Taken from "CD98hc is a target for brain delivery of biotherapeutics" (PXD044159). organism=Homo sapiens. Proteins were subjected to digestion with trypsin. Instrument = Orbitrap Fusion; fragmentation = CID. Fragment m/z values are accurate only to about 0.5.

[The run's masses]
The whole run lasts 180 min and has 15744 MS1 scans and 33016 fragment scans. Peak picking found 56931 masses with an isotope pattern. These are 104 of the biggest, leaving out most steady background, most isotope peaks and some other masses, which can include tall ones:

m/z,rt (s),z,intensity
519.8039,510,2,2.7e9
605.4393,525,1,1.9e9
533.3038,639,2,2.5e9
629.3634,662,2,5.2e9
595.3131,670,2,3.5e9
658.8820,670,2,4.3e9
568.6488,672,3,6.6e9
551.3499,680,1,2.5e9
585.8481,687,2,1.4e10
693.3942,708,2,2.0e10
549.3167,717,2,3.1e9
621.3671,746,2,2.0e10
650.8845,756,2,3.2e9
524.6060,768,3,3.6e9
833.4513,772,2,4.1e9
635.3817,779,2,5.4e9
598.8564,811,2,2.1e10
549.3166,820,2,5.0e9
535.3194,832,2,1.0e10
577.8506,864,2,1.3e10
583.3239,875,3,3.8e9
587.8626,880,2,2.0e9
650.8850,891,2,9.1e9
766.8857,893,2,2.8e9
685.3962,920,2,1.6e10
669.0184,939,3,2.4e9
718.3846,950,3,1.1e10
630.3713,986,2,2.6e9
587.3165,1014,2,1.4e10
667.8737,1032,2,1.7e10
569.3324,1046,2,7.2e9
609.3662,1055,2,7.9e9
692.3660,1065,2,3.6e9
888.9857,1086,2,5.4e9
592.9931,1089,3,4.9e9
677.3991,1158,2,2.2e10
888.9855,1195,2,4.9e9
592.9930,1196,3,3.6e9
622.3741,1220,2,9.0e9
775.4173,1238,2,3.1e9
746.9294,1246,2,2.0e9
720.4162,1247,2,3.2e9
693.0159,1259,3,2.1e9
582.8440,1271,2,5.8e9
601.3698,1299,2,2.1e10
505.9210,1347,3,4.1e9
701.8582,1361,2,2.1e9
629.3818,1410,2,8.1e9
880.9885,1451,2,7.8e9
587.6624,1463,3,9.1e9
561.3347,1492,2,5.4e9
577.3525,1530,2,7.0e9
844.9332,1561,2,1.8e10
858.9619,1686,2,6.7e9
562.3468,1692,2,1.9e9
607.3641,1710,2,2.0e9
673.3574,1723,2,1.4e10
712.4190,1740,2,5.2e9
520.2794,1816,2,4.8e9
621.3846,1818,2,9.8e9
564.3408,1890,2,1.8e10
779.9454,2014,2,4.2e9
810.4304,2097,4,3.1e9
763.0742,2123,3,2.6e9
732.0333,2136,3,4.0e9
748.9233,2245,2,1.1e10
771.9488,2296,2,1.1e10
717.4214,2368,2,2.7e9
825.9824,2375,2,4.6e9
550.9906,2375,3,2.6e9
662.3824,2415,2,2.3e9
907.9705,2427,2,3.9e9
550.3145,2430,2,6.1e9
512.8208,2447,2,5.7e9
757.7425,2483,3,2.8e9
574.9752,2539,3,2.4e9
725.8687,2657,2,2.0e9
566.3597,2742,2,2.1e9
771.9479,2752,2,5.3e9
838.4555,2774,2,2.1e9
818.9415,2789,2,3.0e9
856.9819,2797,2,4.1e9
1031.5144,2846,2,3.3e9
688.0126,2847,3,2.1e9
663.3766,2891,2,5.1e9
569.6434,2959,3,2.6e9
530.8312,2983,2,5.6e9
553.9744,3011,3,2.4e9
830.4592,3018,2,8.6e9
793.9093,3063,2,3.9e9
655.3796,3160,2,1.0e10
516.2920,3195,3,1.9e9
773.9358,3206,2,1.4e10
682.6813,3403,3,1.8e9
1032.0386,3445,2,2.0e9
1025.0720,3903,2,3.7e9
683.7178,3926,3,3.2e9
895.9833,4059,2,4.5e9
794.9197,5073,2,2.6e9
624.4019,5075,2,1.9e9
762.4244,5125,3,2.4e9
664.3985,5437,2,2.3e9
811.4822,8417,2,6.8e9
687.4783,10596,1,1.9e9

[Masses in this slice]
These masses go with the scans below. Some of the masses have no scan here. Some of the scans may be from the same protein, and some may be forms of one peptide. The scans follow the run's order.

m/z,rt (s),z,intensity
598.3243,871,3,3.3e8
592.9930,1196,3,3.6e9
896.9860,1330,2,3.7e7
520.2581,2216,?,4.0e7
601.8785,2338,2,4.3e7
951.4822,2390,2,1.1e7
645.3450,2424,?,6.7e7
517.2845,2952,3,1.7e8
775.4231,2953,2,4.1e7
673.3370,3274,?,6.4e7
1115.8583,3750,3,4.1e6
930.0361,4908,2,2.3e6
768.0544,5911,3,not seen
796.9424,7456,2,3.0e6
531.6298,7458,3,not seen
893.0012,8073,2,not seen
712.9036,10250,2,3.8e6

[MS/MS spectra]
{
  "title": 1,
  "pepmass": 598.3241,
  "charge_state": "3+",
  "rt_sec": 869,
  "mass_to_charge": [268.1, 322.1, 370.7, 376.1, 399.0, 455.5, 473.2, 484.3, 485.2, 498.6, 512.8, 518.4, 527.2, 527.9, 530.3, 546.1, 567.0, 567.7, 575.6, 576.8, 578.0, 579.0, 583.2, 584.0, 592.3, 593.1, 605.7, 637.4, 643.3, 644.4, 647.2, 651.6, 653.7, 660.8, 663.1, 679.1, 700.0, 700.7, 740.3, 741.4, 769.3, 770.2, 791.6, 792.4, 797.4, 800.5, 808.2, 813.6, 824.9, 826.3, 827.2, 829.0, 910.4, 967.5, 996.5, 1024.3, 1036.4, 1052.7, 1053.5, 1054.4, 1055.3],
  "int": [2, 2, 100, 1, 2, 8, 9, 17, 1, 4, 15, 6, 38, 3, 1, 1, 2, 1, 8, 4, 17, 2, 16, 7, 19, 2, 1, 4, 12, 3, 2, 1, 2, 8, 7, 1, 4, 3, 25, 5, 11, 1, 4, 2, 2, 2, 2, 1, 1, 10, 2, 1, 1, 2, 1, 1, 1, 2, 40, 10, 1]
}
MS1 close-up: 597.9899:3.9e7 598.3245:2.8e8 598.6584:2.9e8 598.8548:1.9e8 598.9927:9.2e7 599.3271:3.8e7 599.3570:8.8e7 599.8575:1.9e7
Interpretation: (tmt)-GP(ox)SGPQGP(ox)GGPP(ox)GPK(tmt) (0.40) or (tmt)-GPSGP(ox)QGP(ox)GGPP(ox)GPK(tmt) (0.35)
Assignments, assuming the first:
370.7: y5^2+
1053.5: b10
527.2: b10^2+
740.3: y5
592.3: precursor-H2O^3+
484.3: y8^2+
512.8: y9^2+
643.3: y4
769.3: b6
1054.4: b10 M+1
826.3: b7
473.2: y2
575.6: b11^2+
660.8: b13^2+
518.4: b10-H2O^2+
741.4: y5 M+1
498.6: b9^2+
644.4: y4 M+1
967.5: y8
322.1: y4^2+
827.2: b7 M+1
770.2: b6 M+1

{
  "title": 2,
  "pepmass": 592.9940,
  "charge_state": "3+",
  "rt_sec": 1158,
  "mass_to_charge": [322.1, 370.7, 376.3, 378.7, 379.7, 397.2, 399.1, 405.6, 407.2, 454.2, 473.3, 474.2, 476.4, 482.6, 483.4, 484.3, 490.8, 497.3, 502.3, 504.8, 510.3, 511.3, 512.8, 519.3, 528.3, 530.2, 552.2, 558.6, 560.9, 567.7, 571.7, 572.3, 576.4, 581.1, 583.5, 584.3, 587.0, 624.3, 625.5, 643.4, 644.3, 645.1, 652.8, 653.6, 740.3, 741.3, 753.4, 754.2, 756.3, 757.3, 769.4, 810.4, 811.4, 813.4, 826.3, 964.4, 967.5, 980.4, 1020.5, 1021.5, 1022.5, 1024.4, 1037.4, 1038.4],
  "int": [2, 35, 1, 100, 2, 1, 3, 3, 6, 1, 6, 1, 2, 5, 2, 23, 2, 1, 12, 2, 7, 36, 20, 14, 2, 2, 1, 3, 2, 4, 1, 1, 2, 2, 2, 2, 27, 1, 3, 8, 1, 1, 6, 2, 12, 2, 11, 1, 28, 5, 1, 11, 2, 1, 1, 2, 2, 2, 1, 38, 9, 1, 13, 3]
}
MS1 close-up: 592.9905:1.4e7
Interpretation: (tmt)-GPSGPQGPGGP(ox)P(ox)GPK(tmt) (0.40) or (tmt)-GPSGPQGP(ox)GGPP(ox)GPK(tmt) (0.30)
Assignments, assuming the first:
378.7: y5^2+
1021.5: b10
511.3: b10^2+
756.3: y5
587.0: precursor-H2O^3+
484.3: y8^2+
512.8: y9^2+
502.3: b10-H2O^2+
810.4: b7
753.4: b6
1022.5: b10 M+1
643.4: y4
510.3: b4-H2O
407.2: y6^2+
473.3: y2
652.8: b13^2+
757.3: y5 M+1
405.6: b7^2+
964.4: b9
530.2: y3
322.1: y4^2+
967.5: y8
811.4: b7 M+1
474.2: y2 M+1
754.2: b6 M+1
644.3: y4 M+1

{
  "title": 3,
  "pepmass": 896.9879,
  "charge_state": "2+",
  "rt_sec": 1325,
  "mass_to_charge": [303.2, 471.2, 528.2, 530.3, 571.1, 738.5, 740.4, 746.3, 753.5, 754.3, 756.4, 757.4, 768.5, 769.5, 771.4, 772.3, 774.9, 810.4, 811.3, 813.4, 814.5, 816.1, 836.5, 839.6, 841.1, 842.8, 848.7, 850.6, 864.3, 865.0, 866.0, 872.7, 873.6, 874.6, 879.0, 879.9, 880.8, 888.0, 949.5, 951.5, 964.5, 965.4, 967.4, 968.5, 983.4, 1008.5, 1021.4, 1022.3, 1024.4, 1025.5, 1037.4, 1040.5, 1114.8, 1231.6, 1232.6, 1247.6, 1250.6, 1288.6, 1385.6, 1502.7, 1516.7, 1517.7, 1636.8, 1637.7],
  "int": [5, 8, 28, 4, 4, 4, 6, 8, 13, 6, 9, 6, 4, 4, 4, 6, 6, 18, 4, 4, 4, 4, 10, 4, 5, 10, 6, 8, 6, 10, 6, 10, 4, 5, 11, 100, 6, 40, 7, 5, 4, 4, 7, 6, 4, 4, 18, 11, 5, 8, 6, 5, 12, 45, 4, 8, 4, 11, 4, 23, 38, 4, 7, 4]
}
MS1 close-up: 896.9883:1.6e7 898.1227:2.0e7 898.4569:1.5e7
Interpretation: (tmt)-GPSGPQGP(ox)GGP(ox)P(ox)GPK(tmt) (0.55) or (tmt)-GPSGPQGP(ox)GGPP(ox)GP(ox)K(tmt) (0.15)
Assignments, assuming the first:
888.0: precursor-H2O^2+
528.2: b4
810.4: b7
753.5: b6
756.4: y5
471.2: b3
1247.6: y11-H2O
1037.4: b10
754.3: b6 M+1
1040.5: y9
530.3: y3
813.4: y6
811.3: b7 M+1
983.4: y8

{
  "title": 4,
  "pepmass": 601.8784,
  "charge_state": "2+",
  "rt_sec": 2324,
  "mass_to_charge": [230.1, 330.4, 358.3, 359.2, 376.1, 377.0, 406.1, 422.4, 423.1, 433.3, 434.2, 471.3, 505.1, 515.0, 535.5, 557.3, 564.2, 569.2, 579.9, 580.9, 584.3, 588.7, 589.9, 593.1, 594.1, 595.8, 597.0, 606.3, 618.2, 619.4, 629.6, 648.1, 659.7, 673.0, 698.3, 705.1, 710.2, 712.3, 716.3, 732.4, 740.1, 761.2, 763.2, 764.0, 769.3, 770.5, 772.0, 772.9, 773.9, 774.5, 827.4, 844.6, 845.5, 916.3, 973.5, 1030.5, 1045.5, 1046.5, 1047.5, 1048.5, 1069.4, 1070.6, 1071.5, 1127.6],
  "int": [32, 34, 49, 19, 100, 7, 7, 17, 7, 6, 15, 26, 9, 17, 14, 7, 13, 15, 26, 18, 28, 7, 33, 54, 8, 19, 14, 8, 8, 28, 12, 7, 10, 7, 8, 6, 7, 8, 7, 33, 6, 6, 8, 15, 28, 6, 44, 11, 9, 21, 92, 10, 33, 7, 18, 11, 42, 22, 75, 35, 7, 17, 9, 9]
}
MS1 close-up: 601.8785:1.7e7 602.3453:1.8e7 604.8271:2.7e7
Interpretation: unknown

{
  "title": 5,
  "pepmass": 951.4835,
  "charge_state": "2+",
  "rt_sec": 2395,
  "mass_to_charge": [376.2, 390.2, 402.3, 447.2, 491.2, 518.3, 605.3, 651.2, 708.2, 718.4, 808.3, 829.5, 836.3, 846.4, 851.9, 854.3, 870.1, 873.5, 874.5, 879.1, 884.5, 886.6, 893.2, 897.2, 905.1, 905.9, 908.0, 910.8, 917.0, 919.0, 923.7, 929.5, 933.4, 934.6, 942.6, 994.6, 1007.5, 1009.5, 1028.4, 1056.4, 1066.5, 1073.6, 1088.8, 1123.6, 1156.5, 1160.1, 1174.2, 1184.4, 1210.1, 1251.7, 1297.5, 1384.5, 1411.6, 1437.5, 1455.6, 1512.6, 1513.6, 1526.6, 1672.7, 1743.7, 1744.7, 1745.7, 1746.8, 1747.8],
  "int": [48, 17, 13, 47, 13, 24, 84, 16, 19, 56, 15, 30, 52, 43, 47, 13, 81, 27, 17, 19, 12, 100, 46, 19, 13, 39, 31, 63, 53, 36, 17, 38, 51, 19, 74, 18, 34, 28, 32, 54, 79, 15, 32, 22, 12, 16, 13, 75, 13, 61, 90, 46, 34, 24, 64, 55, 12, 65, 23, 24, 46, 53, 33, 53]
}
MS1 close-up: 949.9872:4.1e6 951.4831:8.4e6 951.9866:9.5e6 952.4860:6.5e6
Interpretation: (tmt)-C(cam)TC(cam)GQGYQLSAAK(tmt) (0.99)
Assignments:
1297.5: b9
605.3: y4
1066.5: y8
1184.4: b8
942.6: precursor-H2O^2+
1526.6: b12
1455.6: b11
1251.7: y10
718.4: y5
1512.6: y12
1056.4: b7
836.3: b5
376.2: y1
447.2: y2
1384.5: b10
893.2: b6
846.4: y6
1411.6: y11
1009.5: y7
518.3: y3
1437.5: b11-H2O
708.2: b4
390.2: b1
651.2: b3
808.3: a5
491.2: b2
1513.6: y12 M+1
1156.5: a8

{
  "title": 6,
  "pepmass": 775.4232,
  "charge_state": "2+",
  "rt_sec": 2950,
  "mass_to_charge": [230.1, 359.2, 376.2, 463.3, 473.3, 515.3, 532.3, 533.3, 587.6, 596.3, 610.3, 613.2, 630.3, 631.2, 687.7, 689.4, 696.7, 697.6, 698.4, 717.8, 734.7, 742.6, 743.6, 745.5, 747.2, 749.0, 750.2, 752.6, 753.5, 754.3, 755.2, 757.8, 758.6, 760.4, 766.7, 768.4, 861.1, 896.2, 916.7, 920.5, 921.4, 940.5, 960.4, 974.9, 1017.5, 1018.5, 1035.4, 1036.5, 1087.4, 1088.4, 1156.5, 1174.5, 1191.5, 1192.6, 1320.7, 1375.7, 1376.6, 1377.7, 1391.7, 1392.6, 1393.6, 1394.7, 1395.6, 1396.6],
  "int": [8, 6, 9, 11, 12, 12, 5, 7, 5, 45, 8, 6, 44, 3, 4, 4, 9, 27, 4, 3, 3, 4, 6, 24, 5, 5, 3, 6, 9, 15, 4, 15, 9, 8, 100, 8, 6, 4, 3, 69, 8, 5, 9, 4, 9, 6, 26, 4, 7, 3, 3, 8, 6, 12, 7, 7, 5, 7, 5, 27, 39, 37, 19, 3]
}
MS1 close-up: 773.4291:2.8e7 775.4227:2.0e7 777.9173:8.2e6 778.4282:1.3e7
Interpretation: (tmt)-ERDFYFSK(tmt) (0.99)
Assignments:
766.7: precursor-H2O^2+
920.5: y5
596.3: y7^2+
630.3: b3
1035.4: y6
515.3: b2
463.3: y2
1017.5: y6-H2O
376.2: y1
921.4: y5 M+1
1174.5: b7
610.3: y3
760.4: b4-NH3
1087.4: b6
1191.5: y7
613.2: b3-NH3
940.5: b5
1036.5: y6 M+1
1088.4: b6 M+1
1156.5: b7-H2O
631.2: b3 M+1

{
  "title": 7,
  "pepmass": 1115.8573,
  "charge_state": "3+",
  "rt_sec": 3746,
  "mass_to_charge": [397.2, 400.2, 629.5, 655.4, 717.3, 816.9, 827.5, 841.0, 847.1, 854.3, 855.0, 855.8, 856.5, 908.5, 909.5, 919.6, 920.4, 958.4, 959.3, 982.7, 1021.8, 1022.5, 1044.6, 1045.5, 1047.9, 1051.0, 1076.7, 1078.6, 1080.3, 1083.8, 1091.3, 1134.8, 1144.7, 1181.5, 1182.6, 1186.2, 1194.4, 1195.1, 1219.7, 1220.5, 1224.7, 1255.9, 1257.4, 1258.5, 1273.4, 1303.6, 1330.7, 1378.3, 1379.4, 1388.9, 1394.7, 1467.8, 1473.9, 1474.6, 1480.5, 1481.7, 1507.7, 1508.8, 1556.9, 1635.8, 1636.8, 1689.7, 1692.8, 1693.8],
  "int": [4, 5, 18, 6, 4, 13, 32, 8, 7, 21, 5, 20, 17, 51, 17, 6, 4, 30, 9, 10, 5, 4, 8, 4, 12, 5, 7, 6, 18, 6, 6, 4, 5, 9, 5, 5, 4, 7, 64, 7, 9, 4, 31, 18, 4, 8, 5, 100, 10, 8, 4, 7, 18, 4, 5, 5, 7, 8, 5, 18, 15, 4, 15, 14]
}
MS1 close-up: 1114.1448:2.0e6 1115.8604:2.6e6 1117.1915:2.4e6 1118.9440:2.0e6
Interpretation: (tmt)-GLP(ox)GPP(ox)GAP(ox)GPQGFQGPP(ox)GEP(ox)GEP(ox)GASGPM(ox)GPR (0.35)
Assignments:
1378.3: b28-H2O^2+
1219.7: y25^2+
908.5: b8
827.5: y17^2+
1257.4: y13
958.4: y10
855.8: y18^2+
1473.9: y31^2+
1635.8: b15
1258.5: y13 M+1
629.5: y13^2+
909.5: b8 M+1
1636.8: b15 M+1
1692.8: b16
1693.8: b16 M+1
959.3: y10 M+1
1508.8: b14 M+1
1303.6: b12
1507.7: b14
1078.6: b10
1021.8: y21^2+
400.2: b2
717.3: y7

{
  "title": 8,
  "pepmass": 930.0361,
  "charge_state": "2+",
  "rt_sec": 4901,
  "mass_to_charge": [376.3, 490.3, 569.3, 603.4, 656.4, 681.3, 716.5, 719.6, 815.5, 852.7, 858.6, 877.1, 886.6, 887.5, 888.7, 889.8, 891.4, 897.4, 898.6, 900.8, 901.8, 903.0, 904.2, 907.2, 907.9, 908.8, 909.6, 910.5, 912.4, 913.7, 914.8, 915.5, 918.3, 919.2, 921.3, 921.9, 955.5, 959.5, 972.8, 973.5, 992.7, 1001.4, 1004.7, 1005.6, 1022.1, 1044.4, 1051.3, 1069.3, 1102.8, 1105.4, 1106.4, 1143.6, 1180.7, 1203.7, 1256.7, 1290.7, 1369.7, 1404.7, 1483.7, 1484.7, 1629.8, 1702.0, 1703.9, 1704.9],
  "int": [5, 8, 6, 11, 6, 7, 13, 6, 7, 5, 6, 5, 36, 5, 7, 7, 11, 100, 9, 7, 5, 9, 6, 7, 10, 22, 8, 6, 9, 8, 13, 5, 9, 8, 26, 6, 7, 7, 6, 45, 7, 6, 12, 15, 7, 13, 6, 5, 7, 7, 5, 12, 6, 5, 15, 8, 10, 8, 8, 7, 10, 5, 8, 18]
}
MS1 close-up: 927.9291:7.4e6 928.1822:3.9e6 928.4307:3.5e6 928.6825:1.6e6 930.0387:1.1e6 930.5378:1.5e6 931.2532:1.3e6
Interpretation: (tmt)-PGANSTTDAVLLNK(tmt) (0.99)
Assignments:
973.5: b8
886.6: y6
921.3: precursor-H2O^2+
1256.7: b11
716.5: y4
1044.4: b9
1143.6: b10
603.4: y3
1369.7: b12
1290.7: y10
1483.7: b13
1404.7: y11
490.3: y2
815.5: y5
1484.7: b13 M+1
955.5: b8-H2O
656.4: b5
858.6: b7
569.3: b4
376.3: y1
887.5: y6 M+1
1203.7: y9

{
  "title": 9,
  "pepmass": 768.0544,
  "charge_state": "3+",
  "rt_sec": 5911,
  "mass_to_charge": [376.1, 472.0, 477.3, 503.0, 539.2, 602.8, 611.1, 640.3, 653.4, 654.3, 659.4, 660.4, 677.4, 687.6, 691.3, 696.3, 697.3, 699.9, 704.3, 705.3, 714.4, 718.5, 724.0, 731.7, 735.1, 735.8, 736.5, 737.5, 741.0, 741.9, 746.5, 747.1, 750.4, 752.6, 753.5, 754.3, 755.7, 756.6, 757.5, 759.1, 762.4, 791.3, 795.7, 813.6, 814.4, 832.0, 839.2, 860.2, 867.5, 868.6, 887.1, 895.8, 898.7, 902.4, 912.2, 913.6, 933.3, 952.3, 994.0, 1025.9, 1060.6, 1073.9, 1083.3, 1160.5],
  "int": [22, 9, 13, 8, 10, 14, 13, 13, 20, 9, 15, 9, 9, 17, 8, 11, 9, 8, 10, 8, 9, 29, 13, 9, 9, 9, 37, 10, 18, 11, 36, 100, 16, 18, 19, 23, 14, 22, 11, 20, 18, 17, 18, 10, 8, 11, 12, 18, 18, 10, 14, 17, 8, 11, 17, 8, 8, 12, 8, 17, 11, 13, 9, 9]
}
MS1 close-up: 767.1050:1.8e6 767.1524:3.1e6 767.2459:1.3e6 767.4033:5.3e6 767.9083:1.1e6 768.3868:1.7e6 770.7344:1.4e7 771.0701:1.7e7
Interpretation: HDM(ox)LAWVNDSLHLNYTK(tmt) (0.99)
Assignments:
718.5: b12^2+
754.3: y4
376.1: y1
867.5: y5
860.2: y12^2+
602.8: y8^2+
640.3: y3
477.3: y2
832.0: b14^2+
868.6: y5 M+1
1083.3: y16^2+
913.6: b15^2+

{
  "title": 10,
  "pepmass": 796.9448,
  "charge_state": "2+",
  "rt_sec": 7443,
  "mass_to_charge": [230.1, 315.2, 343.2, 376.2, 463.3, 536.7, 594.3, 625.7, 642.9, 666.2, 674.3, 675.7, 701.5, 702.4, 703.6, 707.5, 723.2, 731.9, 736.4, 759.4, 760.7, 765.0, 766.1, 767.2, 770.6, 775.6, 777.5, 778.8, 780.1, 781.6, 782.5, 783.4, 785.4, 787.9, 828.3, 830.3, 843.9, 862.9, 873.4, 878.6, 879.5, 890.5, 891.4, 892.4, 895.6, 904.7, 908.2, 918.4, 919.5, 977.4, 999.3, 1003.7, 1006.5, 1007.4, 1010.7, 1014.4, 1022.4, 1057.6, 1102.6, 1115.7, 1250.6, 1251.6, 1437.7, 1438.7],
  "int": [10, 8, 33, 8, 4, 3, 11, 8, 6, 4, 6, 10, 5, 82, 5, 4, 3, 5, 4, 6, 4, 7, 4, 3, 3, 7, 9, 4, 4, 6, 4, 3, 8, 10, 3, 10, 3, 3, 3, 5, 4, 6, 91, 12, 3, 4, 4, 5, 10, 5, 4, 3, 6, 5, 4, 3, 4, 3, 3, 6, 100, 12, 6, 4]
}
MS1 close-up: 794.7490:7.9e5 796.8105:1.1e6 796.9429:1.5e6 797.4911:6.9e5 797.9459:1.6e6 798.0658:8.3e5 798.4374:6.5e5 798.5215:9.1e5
Interpretation: (tmt)-IPFDPAEMSK(tmt) (0.99)
Assignments:
1250.6: y9
891.4: y6
702.4: b4
343.2: b1
892.4: y6 M+1
1251.6: y9 M+1
594.3: y3
787.9: precursor-H2O^2+
777.5: y5-NH3
315.2: a1
376.2: y1
1006.5: y7
463.3: y2
723.2: y4
1102.6: a8
873.4: y6-H2O

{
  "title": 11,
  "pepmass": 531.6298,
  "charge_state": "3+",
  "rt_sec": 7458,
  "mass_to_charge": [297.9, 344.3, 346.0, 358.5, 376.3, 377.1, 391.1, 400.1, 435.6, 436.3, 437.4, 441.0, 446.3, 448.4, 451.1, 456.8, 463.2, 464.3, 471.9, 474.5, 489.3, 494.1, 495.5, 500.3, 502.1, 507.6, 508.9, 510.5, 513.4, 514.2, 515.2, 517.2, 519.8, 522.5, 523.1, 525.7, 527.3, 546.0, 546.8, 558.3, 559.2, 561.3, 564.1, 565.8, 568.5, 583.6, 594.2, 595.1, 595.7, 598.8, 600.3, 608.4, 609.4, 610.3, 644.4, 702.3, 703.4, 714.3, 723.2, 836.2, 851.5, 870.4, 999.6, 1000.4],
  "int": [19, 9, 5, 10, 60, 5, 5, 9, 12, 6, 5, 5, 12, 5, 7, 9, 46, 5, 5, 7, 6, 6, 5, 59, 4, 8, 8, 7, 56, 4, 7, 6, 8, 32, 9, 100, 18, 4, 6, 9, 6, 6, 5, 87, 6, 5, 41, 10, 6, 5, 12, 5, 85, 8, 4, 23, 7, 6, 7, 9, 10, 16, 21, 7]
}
Same neutral mass as scan 10, in a different charge state and at about the same time. Recurring here: that scan's b4, y1, y2, y3 and y4.
Interpretation: (tmt)-IPFDPAEMSK(tmt) (0.99)
Assignments:
525.7: precursor-H2O^3+
565.8: b8^2+
609.4: b9^2+
376.3: y1
500.3: b7^2+
463.2: y2
594.2: y3
702.3: b4
999.6: b7
297.9: y3^2+
870.4: b6
435.6: b6^2+
446.3: y6^2+
600.3: b9-H2O^2+
595.1: y3 M+1
400.1: b5^2+
703.4: b4 M+1
723.2: y4
377.1: y1 M+1
464.3: y2 M+1

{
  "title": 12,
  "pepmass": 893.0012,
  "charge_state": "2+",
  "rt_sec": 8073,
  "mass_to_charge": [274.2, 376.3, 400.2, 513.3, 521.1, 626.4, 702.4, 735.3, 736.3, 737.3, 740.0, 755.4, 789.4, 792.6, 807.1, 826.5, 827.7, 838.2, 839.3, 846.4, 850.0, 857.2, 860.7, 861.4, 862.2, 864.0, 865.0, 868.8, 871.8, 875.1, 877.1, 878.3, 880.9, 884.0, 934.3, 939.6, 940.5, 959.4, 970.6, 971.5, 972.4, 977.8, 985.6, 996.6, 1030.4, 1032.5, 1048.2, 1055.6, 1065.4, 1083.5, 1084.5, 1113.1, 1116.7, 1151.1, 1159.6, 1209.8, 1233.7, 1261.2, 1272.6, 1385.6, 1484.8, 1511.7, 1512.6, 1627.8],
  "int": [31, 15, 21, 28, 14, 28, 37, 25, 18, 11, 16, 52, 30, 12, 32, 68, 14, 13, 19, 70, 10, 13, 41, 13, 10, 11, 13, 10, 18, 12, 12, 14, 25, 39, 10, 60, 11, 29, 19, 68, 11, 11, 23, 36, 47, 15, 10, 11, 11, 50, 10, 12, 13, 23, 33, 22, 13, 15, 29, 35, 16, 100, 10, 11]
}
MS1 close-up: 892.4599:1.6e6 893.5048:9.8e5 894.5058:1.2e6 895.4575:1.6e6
Interpretation: (tmt)-AVLLEALGSPSEDVR (0.99)
Assignments:
1511.7: b13
846.4: y8
826.5: b6
939.6: b7
755.4: b5
1083.5: b9
1030.4: y10
884.0: precursor-H2O^2+
702.4: y6
996.6: b8
1385.6: y13
1159.6: y11
274.2: y2
789.4: y7
959.4: y9
1272.6: y12
513.3: b3
626.4: b4
400.2: b2
1484.8: y14
827.7: b6 M+1
1055.6: a9
940.5: b7 M+1
1084.5: b9 M+1
1512.6: b13 M+1

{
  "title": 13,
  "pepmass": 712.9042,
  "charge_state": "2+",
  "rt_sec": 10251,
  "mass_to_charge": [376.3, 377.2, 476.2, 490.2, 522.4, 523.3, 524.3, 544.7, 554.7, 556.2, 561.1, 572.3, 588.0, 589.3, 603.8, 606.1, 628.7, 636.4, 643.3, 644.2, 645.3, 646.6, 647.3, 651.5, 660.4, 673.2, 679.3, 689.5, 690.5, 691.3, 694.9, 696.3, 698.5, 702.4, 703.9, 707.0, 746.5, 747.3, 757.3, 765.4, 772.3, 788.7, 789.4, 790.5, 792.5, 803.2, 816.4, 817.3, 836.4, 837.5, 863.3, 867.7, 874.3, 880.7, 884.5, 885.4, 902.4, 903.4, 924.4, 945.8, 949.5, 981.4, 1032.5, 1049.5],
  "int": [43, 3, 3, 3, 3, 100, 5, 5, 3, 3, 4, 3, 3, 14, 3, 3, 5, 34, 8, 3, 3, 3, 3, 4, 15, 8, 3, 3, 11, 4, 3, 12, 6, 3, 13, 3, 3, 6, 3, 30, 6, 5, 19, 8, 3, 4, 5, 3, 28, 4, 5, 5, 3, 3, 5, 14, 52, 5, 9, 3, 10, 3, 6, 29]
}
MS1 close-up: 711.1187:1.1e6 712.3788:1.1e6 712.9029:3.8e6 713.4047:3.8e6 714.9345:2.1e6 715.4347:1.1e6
Interpretation: VNDFLAEIFK(tmt) (0.99)
Assignments:
523.3: y2
902.4: b8
376.3: y1
636.4: y3
765.4: y4
1049.5: b9
836.4: y5
789.4: b7
660.4: b6
885.4: b8-NH3
589.3: b5
703.9: precursor-H2O^2+
949.5: y6
643.3: b6-NH3
790.5: b7 M+1
1032.5: b9-NH3
772.3: b7-NH3
884.5: b8-H2O
903.4: b8 M+1
524.3: y2 M+1
837.5: y5 M+1
644.2: b6-NH3 M+1
377.2: y1 M+1
572.3: b5-NH3
476.2: b4

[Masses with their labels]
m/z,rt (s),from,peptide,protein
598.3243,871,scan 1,(tmt)-GP(ox)SGPQGP(ox)GGPP(ox)GPK(tmt) (only a guess),"COL1A1, if the peptide is right"
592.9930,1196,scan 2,(tmt)-GPSGPQGPGGP(ox)P(ox)GPK(tmt) (only a guess),"COL1A1, if the peptide is right"
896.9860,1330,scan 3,(tmt)-GPSGPQGP(ox)GGP(ox)P(ox)GPK(tmt) (uncertain),"COL1A1, if the peptide is right"
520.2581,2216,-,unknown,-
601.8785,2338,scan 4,unknown,-
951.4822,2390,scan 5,(tmt)-C(cam)TC(cam)GQGYQLSAAK(tmt),LTBP1
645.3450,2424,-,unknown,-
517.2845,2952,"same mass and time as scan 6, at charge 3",(tmt)-ERDFYFSK(tmt),MAPRE3
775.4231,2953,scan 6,(tmt)-ERDFYFSK(tmt),MAPRE3
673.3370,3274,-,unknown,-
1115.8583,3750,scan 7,(tmt)-GLP(ox)GPP(ox)GAP(ox)GPQGFQGPP(ox)GEP(ox)GEP(ox)GASGPM(ox)GPR (only a guess),"COL1A1, if the peptide is right"
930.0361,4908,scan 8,(tmt)-PGANSTTDAVLLNK(tmt),ITPR1
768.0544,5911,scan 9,HDM(ox)LAWVNDSLHLNYTK(tmt),MAPRE3
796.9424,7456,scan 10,(tmt)-IPFDPAEMSK(tmt),RIGI
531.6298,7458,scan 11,(tmt)-IPFDPAEMSK(tmt),RIGI
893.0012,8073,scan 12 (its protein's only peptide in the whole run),(tmt)-AVLLEALGSPSEDVR,CAND2 (rests on one peptide)
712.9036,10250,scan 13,VNDFLAEIFK(tmt),CKAP5

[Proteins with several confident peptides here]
- Scans 6 and 9: 2 peptides of Microtubule-associated protein RP/EB family member 3 (MAPRE3, Q9UPY8). These scans cover residues 18-34 and 222-229 of its 281 residues.